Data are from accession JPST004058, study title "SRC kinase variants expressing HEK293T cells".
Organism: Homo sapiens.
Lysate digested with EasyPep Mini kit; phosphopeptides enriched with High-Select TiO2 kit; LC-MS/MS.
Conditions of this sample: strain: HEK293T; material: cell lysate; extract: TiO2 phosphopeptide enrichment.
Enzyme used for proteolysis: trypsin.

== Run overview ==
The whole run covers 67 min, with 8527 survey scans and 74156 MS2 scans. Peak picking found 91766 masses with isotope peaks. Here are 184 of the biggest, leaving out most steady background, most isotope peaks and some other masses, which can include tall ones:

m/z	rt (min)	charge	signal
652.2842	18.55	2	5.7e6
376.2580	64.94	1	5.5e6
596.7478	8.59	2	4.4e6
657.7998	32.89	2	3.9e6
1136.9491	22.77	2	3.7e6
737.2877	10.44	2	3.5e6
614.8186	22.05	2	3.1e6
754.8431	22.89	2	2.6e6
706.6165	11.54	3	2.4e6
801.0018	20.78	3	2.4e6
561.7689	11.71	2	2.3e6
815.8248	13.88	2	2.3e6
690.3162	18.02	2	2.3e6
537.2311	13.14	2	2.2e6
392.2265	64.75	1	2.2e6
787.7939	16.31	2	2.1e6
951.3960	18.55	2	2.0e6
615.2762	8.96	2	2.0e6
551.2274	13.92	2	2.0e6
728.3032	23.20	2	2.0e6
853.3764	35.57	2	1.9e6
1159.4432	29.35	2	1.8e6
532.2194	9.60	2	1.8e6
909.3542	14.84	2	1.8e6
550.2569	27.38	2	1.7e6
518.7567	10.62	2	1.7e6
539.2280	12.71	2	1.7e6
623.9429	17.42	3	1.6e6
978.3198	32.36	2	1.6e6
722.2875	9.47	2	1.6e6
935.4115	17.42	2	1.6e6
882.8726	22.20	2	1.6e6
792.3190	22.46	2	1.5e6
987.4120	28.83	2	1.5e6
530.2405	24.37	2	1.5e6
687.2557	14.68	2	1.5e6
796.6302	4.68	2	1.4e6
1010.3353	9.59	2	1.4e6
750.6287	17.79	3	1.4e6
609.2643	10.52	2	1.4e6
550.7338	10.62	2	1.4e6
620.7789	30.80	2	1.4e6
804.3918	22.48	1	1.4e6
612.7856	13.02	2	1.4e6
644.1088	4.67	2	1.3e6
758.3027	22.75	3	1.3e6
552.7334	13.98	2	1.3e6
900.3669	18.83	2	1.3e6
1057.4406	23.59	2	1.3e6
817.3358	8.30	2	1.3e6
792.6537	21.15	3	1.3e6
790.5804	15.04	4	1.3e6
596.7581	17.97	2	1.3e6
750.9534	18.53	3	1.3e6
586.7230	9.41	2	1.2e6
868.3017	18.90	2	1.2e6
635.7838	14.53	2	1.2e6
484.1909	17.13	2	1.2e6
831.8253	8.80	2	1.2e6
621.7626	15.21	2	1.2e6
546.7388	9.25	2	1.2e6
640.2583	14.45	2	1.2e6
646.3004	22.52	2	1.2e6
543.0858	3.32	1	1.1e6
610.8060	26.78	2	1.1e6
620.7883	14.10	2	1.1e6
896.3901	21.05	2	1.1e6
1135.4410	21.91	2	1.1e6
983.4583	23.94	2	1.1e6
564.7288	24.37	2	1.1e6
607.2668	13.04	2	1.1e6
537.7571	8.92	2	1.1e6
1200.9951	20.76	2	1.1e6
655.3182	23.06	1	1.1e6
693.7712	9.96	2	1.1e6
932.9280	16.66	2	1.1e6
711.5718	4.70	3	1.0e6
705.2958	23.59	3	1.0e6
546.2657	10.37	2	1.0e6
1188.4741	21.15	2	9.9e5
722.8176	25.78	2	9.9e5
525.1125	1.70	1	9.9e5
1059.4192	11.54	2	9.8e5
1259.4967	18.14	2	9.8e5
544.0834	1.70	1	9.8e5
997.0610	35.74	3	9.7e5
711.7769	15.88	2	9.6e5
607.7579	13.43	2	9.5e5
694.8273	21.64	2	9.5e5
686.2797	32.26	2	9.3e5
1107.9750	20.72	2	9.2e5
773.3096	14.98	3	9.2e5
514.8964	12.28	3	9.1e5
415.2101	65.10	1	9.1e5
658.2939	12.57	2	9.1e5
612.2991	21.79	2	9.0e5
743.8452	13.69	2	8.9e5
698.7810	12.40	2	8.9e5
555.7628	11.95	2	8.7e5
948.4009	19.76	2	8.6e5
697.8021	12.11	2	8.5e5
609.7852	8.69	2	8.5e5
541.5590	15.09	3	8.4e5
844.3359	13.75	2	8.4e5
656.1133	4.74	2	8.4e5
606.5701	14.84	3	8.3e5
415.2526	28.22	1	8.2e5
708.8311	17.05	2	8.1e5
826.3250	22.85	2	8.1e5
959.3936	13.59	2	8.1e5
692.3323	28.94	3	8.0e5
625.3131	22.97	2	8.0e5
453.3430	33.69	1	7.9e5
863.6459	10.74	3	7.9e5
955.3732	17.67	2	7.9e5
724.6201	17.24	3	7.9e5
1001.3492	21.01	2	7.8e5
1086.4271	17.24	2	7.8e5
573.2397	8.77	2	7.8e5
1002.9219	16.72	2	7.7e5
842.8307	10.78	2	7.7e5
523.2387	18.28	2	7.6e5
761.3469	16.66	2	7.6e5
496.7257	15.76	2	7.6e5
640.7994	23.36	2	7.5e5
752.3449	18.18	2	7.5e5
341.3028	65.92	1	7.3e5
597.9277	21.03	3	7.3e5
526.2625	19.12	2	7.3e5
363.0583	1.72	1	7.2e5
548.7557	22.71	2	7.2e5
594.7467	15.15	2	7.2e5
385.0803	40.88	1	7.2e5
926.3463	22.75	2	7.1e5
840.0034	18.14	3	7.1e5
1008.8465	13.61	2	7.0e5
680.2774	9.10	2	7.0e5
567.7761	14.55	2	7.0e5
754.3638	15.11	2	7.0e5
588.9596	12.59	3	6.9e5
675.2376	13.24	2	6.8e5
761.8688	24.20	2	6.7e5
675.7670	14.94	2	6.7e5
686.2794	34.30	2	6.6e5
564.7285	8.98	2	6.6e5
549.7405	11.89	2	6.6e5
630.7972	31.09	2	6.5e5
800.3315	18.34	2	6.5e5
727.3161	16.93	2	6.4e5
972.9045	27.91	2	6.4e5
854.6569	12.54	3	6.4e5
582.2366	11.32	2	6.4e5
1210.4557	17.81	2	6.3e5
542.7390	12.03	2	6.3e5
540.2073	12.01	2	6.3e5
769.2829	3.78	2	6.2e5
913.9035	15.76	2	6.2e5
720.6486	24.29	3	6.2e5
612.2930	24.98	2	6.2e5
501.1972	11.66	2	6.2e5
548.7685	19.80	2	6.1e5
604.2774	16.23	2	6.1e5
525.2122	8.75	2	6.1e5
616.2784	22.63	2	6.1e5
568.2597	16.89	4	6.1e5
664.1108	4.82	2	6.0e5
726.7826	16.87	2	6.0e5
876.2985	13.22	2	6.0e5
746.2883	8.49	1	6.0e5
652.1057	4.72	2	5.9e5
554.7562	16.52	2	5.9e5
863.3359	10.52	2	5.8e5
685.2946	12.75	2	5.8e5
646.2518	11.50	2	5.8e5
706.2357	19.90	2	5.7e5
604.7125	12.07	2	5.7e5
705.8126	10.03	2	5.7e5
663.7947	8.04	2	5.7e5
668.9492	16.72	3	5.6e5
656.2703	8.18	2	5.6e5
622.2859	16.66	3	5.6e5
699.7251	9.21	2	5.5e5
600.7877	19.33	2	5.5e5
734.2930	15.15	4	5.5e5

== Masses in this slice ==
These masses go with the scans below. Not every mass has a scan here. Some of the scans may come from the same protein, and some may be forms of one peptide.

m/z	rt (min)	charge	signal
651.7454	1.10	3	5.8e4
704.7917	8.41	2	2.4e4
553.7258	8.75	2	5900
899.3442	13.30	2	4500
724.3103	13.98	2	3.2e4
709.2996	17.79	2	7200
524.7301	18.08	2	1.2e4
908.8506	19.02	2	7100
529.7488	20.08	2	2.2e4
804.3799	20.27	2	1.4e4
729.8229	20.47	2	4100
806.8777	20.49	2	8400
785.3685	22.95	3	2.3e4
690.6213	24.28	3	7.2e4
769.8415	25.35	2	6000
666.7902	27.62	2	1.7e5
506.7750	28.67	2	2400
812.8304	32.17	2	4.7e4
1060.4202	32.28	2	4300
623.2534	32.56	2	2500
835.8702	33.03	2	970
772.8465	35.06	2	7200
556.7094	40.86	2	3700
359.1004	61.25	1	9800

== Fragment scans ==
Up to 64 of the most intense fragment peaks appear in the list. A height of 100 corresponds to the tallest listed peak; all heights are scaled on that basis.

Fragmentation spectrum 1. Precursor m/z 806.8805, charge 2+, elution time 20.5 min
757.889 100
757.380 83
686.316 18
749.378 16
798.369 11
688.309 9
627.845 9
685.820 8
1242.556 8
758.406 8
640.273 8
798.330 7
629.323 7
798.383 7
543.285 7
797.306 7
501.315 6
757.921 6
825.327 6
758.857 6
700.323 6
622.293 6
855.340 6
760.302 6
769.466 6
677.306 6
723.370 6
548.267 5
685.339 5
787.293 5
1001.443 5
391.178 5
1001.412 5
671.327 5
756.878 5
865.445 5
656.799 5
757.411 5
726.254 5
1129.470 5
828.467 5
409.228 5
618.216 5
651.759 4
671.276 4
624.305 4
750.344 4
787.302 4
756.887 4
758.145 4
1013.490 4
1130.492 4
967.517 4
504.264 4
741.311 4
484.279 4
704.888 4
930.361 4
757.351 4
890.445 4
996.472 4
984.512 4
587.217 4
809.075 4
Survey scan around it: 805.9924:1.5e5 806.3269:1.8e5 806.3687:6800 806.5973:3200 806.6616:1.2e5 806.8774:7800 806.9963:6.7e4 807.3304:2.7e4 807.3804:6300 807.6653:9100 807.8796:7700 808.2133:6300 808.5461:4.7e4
Top hit: LEQIQS[Phospho]KDSLDEK
Est. probability: 0.50
Competing matches: LEQIQSKDS[Phospho]LDEK (prob. 0.45)
Ions assigned (top candidate): [(757.889, "p-98^2"), (798.369, "p-17^2"), (688.309, "y6-18"), (685.820, "y11^2"), (1242.556, "y10"), (677.306, "y11-17^2"), (391.178, "y3"), (1001.412, "y8"), (1129.470, "y9"), (750.344, "y12^2"), (504.264, "y4"), (484.279, "b4")]

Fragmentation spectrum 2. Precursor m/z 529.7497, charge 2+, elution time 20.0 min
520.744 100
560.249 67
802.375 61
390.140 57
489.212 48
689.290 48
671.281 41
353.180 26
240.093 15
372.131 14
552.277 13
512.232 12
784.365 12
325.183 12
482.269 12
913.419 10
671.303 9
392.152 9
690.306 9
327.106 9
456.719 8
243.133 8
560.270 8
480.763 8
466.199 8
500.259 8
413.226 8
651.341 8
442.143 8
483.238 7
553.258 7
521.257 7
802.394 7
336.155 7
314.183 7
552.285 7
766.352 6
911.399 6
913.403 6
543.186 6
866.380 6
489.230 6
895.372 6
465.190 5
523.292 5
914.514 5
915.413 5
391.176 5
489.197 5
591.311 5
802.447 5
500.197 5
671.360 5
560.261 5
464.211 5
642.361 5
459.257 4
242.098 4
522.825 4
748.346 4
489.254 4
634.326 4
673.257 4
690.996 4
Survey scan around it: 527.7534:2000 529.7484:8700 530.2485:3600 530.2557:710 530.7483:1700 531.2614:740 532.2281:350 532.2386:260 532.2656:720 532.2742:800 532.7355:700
Top hit: QQLEAVY[Phospho]K
Est. probability: 0.99
Competing matches: n/a
Ions assigned: [(520.744, "p-18^2"), (560.249, "y4"), (802.375, "y6"), (390.140, "y2"), (489.212, "y3"), (689.290, "y5"), (671.281, "y5-18"), (353.180, "b3-17"), (372.131, "y2-18"), (552.277, "b5-18"), (784.365, "y6-18"), (456.719, "y7-18^2"), (243.133, "int LE"), (480.763, "p-98^2"), (651.341, "b6-18"), (553.258, "b5-17"), (913.403, "y7-17"), (543.186, "int EAVY[Phospho]")]

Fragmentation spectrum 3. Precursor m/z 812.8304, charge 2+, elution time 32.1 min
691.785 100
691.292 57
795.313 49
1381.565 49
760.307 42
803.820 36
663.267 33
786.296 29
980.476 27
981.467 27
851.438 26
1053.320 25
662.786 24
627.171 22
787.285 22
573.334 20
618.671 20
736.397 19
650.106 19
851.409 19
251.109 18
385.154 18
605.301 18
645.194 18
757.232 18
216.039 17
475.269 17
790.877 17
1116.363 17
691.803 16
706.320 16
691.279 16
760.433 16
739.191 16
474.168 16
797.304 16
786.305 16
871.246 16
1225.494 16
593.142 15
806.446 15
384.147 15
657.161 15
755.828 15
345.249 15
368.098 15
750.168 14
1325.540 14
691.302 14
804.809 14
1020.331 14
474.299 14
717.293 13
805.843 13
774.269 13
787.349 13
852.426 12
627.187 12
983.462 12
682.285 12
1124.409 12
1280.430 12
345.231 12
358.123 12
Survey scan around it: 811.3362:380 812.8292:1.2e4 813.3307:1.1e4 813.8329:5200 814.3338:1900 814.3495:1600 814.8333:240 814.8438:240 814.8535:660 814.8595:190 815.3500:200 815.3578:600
Top hit: DQGTY[Phospho]EDYVEGLR
Est. probability: 0.99
Competing matches: n/a
Ions assigned: [(691.292, "y11^2"), (1381.565, "y11"), (803.820, "p-18^2"), (980.476, "y8"), (851.438, "y7"), (662.786, "y10^2"), (573.334, "y5"), (736.397, "y6"), (645.194, "b5"), (871.246, "b7-18"), (384.147, "b4-18"), (627.187, "b5-18"), (682.285, "y11-18^2"), (1280.430, "b10"), (345.231, "y3")]

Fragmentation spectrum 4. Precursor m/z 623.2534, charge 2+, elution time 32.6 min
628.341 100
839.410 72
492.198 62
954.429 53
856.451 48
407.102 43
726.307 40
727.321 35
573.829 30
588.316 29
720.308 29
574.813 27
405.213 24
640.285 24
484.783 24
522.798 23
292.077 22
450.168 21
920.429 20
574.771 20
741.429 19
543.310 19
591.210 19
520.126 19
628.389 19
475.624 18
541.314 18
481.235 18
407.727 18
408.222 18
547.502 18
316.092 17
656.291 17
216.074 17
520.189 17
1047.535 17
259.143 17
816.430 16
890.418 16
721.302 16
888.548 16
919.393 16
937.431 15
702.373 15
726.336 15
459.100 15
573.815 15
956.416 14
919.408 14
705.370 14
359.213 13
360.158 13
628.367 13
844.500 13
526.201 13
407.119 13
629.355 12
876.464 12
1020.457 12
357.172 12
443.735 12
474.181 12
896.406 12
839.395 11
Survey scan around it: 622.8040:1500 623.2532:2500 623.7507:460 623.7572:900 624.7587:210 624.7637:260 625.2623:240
Top hit: C[Carbamidomethyl]MDISLS[Phospho]PSR
Est. probability: 0.60
Competing matches: C[Carbamidomethyl]MDISLSPS[Phospho]R (prob. 0.35)
Ions assigned (top candidate): [(628.341, "y6-98"), (954.429, "y8"), (856.451, "y8-98"), (407.102, "b3"), (726.307, "y6"), (720.308, "b6"), (292.077, "b2"), (741.429, "y7-98"), (541.314, "y5-98"), (520.189, "b4"), (360.158, "int MDI"), (526.201, "y4"), (839.395, "y7")]

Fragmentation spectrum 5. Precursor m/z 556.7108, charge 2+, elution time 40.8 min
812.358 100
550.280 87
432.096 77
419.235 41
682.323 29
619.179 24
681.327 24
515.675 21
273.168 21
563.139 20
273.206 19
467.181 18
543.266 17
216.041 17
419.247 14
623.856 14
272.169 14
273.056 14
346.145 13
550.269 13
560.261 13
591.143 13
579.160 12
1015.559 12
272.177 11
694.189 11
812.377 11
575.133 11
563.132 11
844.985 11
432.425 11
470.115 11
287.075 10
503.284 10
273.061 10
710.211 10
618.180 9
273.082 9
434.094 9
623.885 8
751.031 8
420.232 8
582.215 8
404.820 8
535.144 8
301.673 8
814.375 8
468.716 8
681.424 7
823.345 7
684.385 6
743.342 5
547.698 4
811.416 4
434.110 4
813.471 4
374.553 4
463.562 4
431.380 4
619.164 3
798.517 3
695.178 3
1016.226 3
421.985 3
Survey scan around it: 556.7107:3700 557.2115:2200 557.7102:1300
Top hit: GY[Phospho]MMMFPR
Est. probability: 0.99
Competing matches: n/a
Ions assigned: [(812.358, "y6"), (550.280, "y4"), (432.096, "b3"), (419.235, "y3"), (681.327, "y5"), (563.139, "b4"), (216.041, "imm. Y(ph)"), (272.169, "y2"), (694.189, "b5"), (273.061, "a2"), (535.144, "a4"), (547.698, "p-18^2")]

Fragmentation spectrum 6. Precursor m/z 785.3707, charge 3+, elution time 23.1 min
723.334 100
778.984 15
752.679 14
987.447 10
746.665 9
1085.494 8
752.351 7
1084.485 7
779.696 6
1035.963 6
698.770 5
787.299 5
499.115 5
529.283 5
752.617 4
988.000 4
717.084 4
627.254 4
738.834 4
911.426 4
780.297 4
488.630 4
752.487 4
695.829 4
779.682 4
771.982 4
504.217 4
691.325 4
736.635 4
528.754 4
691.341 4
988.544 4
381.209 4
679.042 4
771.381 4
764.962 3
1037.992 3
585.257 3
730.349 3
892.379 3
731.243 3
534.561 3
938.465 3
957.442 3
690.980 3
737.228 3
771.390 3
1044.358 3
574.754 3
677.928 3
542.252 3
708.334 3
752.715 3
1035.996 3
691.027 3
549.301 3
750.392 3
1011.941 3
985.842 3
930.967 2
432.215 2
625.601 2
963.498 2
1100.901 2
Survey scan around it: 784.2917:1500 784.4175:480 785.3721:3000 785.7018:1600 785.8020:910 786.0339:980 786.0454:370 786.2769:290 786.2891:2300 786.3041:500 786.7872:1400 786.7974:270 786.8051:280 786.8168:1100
Top hit: VSPPPAPS[Phospho]PPKAPDTNKEDDSK
Est. probability: 0.85
Competing matches: another sequence or form (prob. 0.15)
Ions assigned: [(723.334, "y20^3"), (987.447, "y18^2"), (1084.485, "y20^2"), (779.696, "p-17^3"), (1035.963, "y19^2"), (381.209, "b4"), (771.381, "y14^2"), (938.465, "y18-98^2"), (690.980, "y19^3"), (574.754, "y10^2"), (752.715, "p-98^3"), (549.301, "b6")]

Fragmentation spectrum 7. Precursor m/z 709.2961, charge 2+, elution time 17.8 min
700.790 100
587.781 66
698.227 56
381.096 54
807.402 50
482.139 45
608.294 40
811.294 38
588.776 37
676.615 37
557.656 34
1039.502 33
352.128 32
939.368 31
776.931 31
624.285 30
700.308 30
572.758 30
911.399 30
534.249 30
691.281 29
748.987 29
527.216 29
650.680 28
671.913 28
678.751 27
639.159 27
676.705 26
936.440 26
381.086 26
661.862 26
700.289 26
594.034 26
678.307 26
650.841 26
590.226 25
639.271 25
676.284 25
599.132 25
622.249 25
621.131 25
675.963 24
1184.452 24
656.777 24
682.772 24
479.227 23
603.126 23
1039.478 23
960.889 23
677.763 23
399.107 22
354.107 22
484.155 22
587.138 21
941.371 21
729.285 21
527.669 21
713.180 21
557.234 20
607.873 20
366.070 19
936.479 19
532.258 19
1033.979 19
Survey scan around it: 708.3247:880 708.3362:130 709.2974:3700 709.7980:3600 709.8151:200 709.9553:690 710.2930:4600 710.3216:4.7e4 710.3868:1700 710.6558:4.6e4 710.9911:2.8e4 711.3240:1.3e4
Top hit: Y[Phospho]HTESLQNMSK
Est. probability: 0.99
Competing matches: n/a
Ions assigned: [(700.790, "p-17^2"), (587.781, "y10^2"), (698.227, "b5"), (381.096, "b2"), (807.402, "y7"), (482.139, "b3"), (811.294, "b6"), (939.368, "b7"), (527.216, "b8^2"), (936.440, "y8"), (700.289, "p-18^2"), (1184.452, "b9"), (479.227, "y4")]

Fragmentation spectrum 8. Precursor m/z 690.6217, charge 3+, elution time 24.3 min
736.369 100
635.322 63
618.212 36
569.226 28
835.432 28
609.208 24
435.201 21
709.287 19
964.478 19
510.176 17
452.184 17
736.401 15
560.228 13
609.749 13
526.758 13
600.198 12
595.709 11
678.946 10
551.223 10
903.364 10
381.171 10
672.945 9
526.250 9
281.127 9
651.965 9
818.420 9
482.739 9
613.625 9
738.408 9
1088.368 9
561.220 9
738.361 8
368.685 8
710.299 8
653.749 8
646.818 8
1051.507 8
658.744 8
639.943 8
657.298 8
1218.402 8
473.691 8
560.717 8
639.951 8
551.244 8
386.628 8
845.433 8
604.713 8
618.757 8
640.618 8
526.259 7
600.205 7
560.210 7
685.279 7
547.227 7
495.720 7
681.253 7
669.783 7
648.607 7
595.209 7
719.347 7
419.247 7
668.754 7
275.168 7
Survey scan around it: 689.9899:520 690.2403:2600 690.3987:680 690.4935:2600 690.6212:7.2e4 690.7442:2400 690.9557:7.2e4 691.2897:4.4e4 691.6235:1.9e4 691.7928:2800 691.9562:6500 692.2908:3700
Top hit: SEAGHASS[Phospho]PDSEVTSLC[Carbamidomethyl]QK
Est. probability: 0.45
Competing matches: S[Phospho]EAGHASSPDSEVTSLC[Carbamidomethyl]QK (prob. 0.25); SEAGHAS[Phospho]SPDSEVTSLC[Carbamidomethyl]QK (prob. 0.20)
Ions assigned (top candidate): [(736.369, "y6"), (635.322, "y5"), (618.212, "b12^2"), (569.226, "b12-98^2"), (835.432, "y7"), (609.208, "b12-18^2"), (435.201, "y3"), (709.287, "b8-98"), (964.478, "y8"), (510.176, "b10^2"), (482.739, "y8^2"), (1088.368, "b11-18"), (368.685, "y6^2"), (1051.507, "y9"), (658.744, "b13-18^2"), (618.757, "b13-98^2"), (526.259, "y9^2"), (719.347, "y6-17"), (275.168, "y2")]

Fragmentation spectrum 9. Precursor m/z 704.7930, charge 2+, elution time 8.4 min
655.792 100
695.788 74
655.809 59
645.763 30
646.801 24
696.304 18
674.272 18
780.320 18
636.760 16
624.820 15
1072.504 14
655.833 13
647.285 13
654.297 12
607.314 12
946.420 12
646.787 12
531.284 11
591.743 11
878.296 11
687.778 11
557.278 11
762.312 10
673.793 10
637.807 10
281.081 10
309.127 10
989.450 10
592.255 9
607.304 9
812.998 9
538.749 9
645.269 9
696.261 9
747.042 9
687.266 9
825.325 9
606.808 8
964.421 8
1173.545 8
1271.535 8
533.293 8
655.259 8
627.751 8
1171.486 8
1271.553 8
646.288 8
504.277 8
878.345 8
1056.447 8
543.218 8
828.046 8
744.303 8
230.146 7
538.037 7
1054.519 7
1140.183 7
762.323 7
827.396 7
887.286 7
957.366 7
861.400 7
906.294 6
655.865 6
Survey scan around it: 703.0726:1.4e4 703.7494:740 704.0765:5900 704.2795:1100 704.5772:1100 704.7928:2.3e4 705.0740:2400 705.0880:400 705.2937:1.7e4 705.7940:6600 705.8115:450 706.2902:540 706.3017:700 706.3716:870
Top hit: HTNPSSSS[Phospho]PGTRT
Est. probability: 0.40
Competing matches: HTNPS[Phospho]SSSPGTRT (prob. 0.25); HTNPSS[Phospho]SSPGTRT (prob. 0.15); HTNPSSS[Phospho]SPGTRT (prob. 0.15)
Ions assigned (top candidate): [(695.788, "p-18^2"), (655.809, "p-98^2"), (780.320, "b8-98"), (636.760, "b12-17^2"), (1072.504, "y11-98"), (531.284, "y5"), (878.296, "b8"), (645.269, "b12^2"), (1173.545, "y12-98"), (1271.535, "y12"), (627.751, "y12-17^2"), (1056.447, "y10"), (861.400, "y9-98")]

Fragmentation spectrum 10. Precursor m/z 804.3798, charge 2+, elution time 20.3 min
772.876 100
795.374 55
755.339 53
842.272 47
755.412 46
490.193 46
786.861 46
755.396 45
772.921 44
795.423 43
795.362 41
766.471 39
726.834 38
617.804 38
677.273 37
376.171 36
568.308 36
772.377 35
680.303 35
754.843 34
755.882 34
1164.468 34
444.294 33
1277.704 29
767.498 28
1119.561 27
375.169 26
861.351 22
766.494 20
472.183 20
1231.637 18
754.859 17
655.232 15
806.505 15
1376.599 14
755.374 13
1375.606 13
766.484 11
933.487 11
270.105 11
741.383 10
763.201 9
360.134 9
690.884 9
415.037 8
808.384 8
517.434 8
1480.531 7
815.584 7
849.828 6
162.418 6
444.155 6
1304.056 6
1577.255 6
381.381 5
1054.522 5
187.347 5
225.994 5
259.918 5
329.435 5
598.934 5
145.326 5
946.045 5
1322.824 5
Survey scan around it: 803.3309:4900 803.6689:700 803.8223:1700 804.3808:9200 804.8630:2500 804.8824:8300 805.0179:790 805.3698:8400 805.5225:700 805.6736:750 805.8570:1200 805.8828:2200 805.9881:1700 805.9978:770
Top hit: unknown

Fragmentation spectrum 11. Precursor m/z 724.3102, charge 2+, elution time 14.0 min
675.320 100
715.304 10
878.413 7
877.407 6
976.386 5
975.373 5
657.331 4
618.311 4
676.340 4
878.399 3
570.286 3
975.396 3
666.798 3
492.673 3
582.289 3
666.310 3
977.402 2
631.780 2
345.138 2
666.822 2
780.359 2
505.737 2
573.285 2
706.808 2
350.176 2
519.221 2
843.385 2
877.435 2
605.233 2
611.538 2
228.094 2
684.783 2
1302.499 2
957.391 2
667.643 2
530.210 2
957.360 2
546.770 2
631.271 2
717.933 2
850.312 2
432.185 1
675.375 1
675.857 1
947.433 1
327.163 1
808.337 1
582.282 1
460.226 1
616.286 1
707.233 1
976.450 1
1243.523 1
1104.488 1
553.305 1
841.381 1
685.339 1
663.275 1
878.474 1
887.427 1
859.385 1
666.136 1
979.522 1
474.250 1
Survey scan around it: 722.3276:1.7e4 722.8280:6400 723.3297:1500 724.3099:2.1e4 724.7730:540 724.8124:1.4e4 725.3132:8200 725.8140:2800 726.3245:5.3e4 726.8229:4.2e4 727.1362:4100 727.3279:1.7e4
Top hit: DAASKPSGEGSFS[Phospho]K
Est. probability: 0.50
Competing matches: DAASKPSGEGS[Phospho]FSK (prob. 0.45)
Ions assigned (top candidate): [(675.320, "p-98^2"), (715.304, "p-18^2"), (877.407, "y9-98"), (975.373, "y9"), (657.331, "b7"), (570.286, "b6"), (666.798, "y13^2"), (582.289, "y12-98^2"), (345.138, "b4"), (780.359, "y8-98"), (843.385, "b9"), (605.233, "y5"), (530.210, "y4-18"), (957.360, "y9-18"), (546.770, "y11-98^2"), (631.271, "y12^2"), (1243.523, "y12-18")]

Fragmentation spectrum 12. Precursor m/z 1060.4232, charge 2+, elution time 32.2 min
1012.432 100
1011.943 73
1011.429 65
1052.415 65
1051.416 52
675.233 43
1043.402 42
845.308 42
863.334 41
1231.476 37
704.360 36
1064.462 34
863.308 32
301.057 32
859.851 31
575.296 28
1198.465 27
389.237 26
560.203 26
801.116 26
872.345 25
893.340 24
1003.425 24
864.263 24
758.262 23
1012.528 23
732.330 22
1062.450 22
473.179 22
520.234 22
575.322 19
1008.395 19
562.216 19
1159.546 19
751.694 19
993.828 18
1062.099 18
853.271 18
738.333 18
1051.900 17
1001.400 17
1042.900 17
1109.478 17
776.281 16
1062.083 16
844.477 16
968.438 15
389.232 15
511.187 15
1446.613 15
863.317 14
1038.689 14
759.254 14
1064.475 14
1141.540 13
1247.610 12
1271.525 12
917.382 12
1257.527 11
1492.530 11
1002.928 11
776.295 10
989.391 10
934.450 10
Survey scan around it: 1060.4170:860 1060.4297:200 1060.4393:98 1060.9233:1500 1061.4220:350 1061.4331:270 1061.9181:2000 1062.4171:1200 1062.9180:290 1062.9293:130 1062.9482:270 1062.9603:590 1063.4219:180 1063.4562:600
Top hit: DSGNWDTSGSELS[Phospho]EGELEK
Est. probability: 0.50
Competing matches: DSGNWDTSGS[Phospho]ELSEGELEK (prob. 0.40)
Ions assigned (top candidate): [(1011.429, "p-98^2"), (1051.416, "p-18^2"), (675.233, "b6"), (845.308, "b8-18"), (1231.476, "b12-18"), (704.360, "y6"), (575.296, "y5"), (389.237, "y3"), (560.203, "b5"), (758.262, "b7-18"), (473.179, "int GNWD"), (1159.546, "y11-98"), (1051.900, "p-17^2"), (776.281, "b7"), (863.317, "b8"), (759.254, "b7-17"), (1257.527, "y11")]

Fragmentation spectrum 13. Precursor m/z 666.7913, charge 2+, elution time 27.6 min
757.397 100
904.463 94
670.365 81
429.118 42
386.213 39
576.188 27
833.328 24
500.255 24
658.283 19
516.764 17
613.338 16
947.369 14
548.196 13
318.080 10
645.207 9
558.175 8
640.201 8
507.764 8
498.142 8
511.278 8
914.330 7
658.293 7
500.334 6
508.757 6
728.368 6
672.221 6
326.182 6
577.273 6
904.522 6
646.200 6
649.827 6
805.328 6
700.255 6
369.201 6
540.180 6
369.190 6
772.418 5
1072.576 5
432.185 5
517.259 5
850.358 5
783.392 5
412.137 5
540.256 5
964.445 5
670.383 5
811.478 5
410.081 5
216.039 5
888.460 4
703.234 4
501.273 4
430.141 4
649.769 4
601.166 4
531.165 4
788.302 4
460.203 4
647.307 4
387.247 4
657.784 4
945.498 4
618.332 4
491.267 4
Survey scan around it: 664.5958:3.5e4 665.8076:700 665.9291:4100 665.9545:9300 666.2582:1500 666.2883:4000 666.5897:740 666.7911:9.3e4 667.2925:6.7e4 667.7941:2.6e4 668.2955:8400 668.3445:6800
Top hit: Y[Phospho]GQFSGLNPGGR
Est. probability: 0.99
Competing matches: n/a
Ions assigned: [(757.397, "y8"), (904.463, "y9"), (670.365, "y7"), (429.118, "b3"), (386.213, "y4"), (576.188, "b4"), (833.328, "b7"), (500.255, "y5"), (658.283, "p-17^2"), (516.764, "y10^2"), (613.338, "y6"), (947.369, "b8"), (645.207, "b5-18"), (558.175, "b4-18"), (507.764, "y10-18^2"), (646.200, "b5-17"), (805.328, "a7"), (369.190, "y4-17"), (216.039, "a1"), (657.784, "p-18^2")]

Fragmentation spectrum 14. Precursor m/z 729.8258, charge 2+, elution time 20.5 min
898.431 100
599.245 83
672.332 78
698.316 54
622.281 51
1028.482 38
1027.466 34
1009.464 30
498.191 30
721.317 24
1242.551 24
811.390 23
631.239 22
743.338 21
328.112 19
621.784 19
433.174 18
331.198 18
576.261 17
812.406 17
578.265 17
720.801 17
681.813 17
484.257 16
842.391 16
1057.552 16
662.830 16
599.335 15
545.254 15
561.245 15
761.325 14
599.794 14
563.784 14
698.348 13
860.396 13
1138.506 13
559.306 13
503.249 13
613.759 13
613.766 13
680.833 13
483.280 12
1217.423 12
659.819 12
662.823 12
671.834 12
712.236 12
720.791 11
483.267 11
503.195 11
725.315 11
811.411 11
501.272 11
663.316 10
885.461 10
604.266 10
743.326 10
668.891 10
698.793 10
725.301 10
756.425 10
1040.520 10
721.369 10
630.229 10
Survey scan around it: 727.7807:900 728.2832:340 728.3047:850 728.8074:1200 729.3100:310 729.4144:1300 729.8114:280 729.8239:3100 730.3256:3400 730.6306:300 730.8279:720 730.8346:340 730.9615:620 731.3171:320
Top hit: SESQESLVTS[Phospho]PSK
Est. probability: 0.90
Competing matches: SESQESLVTSPS[Phospho]K (prob. 0.05)
Ions assigned (top candidate): [(898.431, "y8"), (599.245, "y5"), (698.316, "y6"), (1027.466, "y9"), (1009.464, "y9-18"), (498.191, "y4"), (721.317, "p-17^2"), (1242.551, "y11"), (811.390, "y7"), (621.784, "y11^2"), (331.198, "y3"), (578.265, "y10^2"), (842.391, "b8-18"), (1057.552, "y10-98"), (761.325, "b7"), (860.396, "b8"), (1138.506, "y10-17"), (680.833, "p-98^2"), (501.272, "y5-98"), (743.326, "b7-18"), (630.229, "b6-18")]

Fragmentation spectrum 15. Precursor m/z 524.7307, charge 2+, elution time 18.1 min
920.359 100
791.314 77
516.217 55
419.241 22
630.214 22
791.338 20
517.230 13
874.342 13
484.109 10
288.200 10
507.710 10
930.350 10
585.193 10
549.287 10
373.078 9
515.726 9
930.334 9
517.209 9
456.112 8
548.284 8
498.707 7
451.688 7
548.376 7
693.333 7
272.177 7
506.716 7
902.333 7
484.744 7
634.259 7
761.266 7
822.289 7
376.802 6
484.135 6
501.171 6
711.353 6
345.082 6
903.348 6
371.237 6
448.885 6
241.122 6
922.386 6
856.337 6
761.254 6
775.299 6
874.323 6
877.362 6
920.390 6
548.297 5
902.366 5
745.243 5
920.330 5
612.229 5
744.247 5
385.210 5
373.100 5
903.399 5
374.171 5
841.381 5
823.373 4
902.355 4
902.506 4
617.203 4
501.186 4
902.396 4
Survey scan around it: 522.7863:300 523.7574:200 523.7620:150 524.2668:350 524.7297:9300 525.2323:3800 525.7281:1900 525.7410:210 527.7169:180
Top hit: KEY[Phospho]EMLR
Est. probability: 0.99
Competing matches: n/a
Ions assigned: [(920.359, "y6"), (791.314, "y5"), (516.217, "p-17^2"), (419.241, "y3"), (630.214, "b4"), (874.342, "b6"), (288.200, "y2"), (373.078, "int EY[Phospho]"), (515.726, "p-18^2"), (548.284, "y4"), (501.171, "b3"), (345.082, "int EY[Phospho]-28"), (241.122, "b2-17"), (856.337, "b6-18"), (761.254, "b5"), (374.171, "int EML"), (902.355, "y6-18"), (617.203, "int Y[Phospho]EML")]

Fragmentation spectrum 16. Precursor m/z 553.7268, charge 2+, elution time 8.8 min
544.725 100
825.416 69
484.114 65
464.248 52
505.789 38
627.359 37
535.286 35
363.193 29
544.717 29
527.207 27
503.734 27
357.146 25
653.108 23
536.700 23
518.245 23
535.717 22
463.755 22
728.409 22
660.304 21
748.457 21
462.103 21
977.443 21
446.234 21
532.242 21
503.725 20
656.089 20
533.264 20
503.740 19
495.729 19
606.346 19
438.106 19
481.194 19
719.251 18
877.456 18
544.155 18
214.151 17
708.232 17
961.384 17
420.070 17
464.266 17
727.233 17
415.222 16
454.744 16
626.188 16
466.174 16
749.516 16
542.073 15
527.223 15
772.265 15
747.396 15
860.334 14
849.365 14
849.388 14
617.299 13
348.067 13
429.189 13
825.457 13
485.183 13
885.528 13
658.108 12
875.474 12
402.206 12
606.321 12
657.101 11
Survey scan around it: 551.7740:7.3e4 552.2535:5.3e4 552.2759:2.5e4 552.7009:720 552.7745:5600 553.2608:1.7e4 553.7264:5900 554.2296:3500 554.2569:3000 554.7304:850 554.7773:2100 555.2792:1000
Top hit: QEY[Phospho]AATTSR
Est. probability: 0.99
Competing matches: n/a
Ions assigned: [(544.725, "p-18^2"), (484.114, "b3-17"), (464.248, "y4"), (535.286, "y5"), (446.234, "y4-18"), (481.194, "y8-17^2"), (727.233, "b6-17"), (626.188, "b5-17"), (606.321, "y6")]

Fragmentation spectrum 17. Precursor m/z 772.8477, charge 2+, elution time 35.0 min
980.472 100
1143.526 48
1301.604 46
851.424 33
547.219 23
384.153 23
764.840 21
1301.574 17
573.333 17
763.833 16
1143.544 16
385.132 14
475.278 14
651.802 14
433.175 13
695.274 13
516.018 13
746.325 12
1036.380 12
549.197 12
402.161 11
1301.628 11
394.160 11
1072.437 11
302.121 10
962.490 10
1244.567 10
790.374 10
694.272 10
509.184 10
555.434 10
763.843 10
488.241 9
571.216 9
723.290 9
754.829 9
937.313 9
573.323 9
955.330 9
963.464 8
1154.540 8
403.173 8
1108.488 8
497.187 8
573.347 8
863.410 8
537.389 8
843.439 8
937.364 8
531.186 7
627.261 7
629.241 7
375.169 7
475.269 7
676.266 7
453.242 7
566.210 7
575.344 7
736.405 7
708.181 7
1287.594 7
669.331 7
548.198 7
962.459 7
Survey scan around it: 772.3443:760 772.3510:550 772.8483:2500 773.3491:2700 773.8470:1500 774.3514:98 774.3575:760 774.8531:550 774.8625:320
Against scan 3, this peptide measures about 79.97 Da lighter. Shared peaks include scan 3's y5, y6, y7 and y8. Moved by the same mass: that scan's y11 to 1301.604.
Top hit: DQGTYEDYVEGLR
Est. probability: 0.99
Competing matches: n/a
Ions assigned: [(980.472, "y8"), (1143.526, "y9"), (1301.604, "y11"), (851.424, "y7"), (547.219, "b5-18"), (384.153, "b4-18"), (573.333, "y5"), (385.132, "b4-17"), (402.161, "b4"), (394.160, "int TYE"), (1244.567, "y10"), (694.272, "b6"), (509.184, "int TYED"), (763.843, "p-18^2"), (955.330, "b8-17"), (676.266, "b6-18"), (736.405, "y6"), (548.198, "b5-17"), (962.459, "y8-18")]

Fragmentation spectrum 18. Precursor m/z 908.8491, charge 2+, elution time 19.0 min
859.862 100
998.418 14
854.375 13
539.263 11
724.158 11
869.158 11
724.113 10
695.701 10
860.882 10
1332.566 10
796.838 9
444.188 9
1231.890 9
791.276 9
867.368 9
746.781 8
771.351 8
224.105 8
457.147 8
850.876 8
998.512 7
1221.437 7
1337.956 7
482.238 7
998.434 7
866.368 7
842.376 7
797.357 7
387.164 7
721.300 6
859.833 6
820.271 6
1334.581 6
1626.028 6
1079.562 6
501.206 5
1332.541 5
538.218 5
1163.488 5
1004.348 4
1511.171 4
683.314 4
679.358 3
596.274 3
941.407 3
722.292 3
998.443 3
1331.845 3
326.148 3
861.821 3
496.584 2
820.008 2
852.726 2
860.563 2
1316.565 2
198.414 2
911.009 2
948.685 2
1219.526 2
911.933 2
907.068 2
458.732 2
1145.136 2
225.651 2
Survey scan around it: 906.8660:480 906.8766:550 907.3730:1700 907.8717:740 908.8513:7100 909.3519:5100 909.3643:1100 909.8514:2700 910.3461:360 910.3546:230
Top hit: GS[Phospho]PYGGGYGSGGGSGGYGSR
Est. probability: 0.99
Competing matches: n/a
Ions assigned: [(859.862, "p-98^2"), (854.375, "y10"), (539.263, "y5"), (1332.566, "y16"), (796.838, "y18^2"), (444.188, "b5-98"), (224.105, "b3-98"), (1221.437, "b14"), (482.238, "y4"), (998.434, "y12"), (797.357, "y9"), (387.164, "b4-98"), (721.300, "b8-98"), (501.206, "b6-98"), (683.314, "y7"), (596.274, "y6"), (941.407, "y11")]

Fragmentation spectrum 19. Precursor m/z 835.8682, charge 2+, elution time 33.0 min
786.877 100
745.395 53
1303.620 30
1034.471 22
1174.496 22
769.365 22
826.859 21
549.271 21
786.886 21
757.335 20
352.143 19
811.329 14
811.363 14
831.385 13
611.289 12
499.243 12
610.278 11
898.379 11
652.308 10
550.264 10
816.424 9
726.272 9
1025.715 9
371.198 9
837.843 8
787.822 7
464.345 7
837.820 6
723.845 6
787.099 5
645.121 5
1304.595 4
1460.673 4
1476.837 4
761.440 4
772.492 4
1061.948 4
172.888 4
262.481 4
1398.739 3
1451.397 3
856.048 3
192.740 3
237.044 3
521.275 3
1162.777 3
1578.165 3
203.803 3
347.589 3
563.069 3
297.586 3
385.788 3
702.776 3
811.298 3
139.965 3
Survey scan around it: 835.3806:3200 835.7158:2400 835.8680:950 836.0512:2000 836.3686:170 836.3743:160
Top hit: S[Phospho]SLTQEEAPVSWEK
Est. probability: 0.85
Competing matches: SS[Phospho]LTQEEAPVSWEK (prob. 0.15)
Ions assigned (top candidate): [(786.877, "p-98^2"), (745.395, "y6"), (1303.620, "y11"), (826.859, "p-18^2"), (549.271, "y4"), (757.335, "b7-98"), (499.243, "b5-98"), (652.308, "y11^2"), (816.424, "y7"), (726.272, "b6"), (371.198, "b4-98")]

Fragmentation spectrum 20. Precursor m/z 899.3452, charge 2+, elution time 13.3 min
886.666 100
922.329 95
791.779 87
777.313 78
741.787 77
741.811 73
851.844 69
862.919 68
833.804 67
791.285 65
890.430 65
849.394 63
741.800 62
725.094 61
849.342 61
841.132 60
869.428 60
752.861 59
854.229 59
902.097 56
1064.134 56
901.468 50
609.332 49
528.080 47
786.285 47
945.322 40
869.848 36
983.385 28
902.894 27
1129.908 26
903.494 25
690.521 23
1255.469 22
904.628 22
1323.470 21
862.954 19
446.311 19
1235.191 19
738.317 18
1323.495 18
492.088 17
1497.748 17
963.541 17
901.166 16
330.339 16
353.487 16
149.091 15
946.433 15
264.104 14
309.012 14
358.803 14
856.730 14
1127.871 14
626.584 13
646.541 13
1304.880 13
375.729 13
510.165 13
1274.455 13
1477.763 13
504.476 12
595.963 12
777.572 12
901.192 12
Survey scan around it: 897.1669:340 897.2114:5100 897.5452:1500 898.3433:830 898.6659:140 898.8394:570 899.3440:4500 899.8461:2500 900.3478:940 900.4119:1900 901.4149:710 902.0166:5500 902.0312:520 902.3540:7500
Top hit: SDSGKPY[Phospho]YY[Phospho]NSQTK
Est. probability: 0.15
Competing matches: SDSGKPY[Phospho]Y[Phospho]YNSQTK (prob. 0.15); SDSGKPY[Phospho]YYNSQT[Phospho]K (prob. 0.05); another sequence or form (prob. 0.65)
Ions assigned (top candidate): [(983.385, "y7"), (1323.470, "y9")]

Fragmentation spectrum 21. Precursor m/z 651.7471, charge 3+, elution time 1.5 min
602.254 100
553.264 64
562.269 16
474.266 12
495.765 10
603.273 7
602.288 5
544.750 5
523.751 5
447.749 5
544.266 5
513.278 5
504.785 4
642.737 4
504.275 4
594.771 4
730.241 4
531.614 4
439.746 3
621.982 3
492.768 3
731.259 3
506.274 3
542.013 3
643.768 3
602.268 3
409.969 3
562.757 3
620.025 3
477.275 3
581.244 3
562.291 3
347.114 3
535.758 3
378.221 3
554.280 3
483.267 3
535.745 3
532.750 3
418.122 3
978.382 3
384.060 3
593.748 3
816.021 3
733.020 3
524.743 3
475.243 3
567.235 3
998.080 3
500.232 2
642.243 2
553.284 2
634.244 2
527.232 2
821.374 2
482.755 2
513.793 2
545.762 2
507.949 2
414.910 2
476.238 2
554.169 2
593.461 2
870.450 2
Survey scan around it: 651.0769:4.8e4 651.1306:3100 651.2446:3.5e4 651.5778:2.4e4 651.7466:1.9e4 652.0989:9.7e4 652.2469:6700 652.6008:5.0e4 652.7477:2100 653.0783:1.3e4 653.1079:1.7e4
Top hit: no confident match

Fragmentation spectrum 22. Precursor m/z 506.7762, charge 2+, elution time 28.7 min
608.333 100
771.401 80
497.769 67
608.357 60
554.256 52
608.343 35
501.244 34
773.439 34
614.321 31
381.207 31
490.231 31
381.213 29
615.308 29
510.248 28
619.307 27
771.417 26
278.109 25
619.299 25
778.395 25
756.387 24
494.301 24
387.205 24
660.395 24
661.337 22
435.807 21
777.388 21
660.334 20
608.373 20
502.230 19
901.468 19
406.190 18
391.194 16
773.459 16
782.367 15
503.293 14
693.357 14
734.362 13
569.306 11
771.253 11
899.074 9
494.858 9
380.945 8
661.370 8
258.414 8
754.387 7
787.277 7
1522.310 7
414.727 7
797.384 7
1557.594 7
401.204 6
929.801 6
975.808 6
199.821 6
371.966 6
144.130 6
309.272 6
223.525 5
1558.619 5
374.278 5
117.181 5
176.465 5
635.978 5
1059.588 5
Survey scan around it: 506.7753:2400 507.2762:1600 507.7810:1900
Top hit: QLYNIYAK
Est. probability: 0.85
Competing matches: another sequence or form (prob. 0.15)
Ions assigned: [(771.401, "y6"), (497.769, "p-18^2"), (608.343, "y5"), (501.244, "b4-18"), (614.321, "b5-18"), (381.213, "y3"), (615.308, "b5-17"), (494.301, "y4"), (387.205, "b3-18"), (777.388, "b6-18"), (502.230, "b4-17"), (754.387, "y6-17")]

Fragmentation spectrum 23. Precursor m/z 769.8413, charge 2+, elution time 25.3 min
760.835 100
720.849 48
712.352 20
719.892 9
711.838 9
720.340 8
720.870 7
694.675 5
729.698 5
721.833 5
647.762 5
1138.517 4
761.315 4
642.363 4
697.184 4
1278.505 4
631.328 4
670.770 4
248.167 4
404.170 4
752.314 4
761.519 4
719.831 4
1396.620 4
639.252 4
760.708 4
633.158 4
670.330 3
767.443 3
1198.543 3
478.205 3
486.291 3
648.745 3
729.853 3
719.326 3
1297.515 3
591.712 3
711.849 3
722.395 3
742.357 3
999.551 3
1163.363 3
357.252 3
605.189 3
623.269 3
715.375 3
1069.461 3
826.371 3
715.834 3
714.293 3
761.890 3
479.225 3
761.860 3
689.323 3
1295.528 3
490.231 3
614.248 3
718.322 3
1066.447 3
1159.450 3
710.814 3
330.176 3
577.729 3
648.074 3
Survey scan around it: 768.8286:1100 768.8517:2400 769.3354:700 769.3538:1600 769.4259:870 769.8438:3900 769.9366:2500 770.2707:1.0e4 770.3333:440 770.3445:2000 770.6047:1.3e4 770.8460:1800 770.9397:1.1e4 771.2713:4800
Top hit: EENS[Phospho]RDLEELPK
Est. probability: 0.90
Competing matches: n/a
Ions assigned: [(760.835, "p-18^2"), (720.849, "p-98^2"), (761.315, "p-17^2"), (1278.505, "b10-17"), (639.252, "b10-18^2"), (478.205, "b8-98^2"), (486.291, "y4"), (591.712, "b9^2"), (999.551, "y8"), (357.252, "y3"), (826.371, "b7-98"), (1295.528, "b10")]

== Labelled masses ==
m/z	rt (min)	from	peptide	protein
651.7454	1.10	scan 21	unknown	-
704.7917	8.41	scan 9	HTNPSSSS[Phospho]PGTRT (site uncertain)	TGFBRAP1
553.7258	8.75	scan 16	QEY[Phospho]AATTSR	SLAIN2
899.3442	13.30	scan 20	SDSGKPY[Phospho]YY[Phospho]NSQTK (only a guess)	PRPF40A, if the peptide is right
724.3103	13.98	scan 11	DAASKPSGEGSFS[Phospho]K (site uncertain)	IRS4
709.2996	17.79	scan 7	Y[Phospho]HTESLQNMSK	HEXIM1
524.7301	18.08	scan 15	KEY[Phospho]EMLR	RNF20 (or a close relative)
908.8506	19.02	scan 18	GS[Phospho]PYGGGYGSGGGSGGYGSR	HNRNPA3
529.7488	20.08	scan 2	QQLEAVY[Phospho]K	ATF7IP
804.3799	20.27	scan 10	unknown	-
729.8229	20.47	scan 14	SESQESLVTS[Phospho]PSK (site uncertain)	ASXL2
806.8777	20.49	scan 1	LEQIQS[Phospho]KDSLDEK (site uncertain)	ATF7IP
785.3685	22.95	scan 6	VSPPPAPS[Phospho]PPKAPDTNKEDDSK	IRS4
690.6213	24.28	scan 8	SEAGHASS[Phospho]PDSEVTSLC[Carbamidomethyl]QK (site uncertain)	ZCCHC8
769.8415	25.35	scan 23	EENS[Phospho]RDLEELPK	BOD1L1
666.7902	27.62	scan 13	Y[Phospho]GQFSGLNPGGR	PPP1CA
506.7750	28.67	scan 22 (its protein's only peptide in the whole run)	QLYNIYAK	CLPP (rests on one peptide)
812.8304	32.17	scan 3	DQGTY[Phospho]EDYVEGLR	MYL6
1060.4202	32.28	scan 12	DSGNWDTSGSELS[Phospho]EGELEK (site uncertain)	PRPF40A
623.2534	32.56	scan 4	C[Carbamidomethyl]MDISLS[Phospho]PSR (site uncertain)	IRS4
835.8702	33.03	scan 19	S[Phospho]SLTQEEAPVSWEK (site uncertain)	ASXL2
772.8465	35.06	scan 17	DQGTYEDYVEGLR	MYL6
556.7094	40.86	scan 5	GY[Phospho]MMMFPR	IRS4
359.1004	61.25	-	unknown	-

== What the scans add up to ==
- Scans 1 and 2: 2 peptides of Activating transcription factor 7-interacting protein 1 (ATF7IP, Q6VMQ6). These scans cover residues 24-31 and 326-338 of its 1270 residues.
- Scans 4, 5, 6 and 11: 4 peptides of Insulin receptor substrate 4 (IRS4, O14654). These scans cover residues 742-771, 853-866 and 1055-1064 of its 1257 residues.
- Scans 14 and 19: 2 peptides of Putative Polycomb group protein ASXL2 (ASXL2, Q76L83). These scans cover residues 515-527 and 570-583 of its 1435 residues.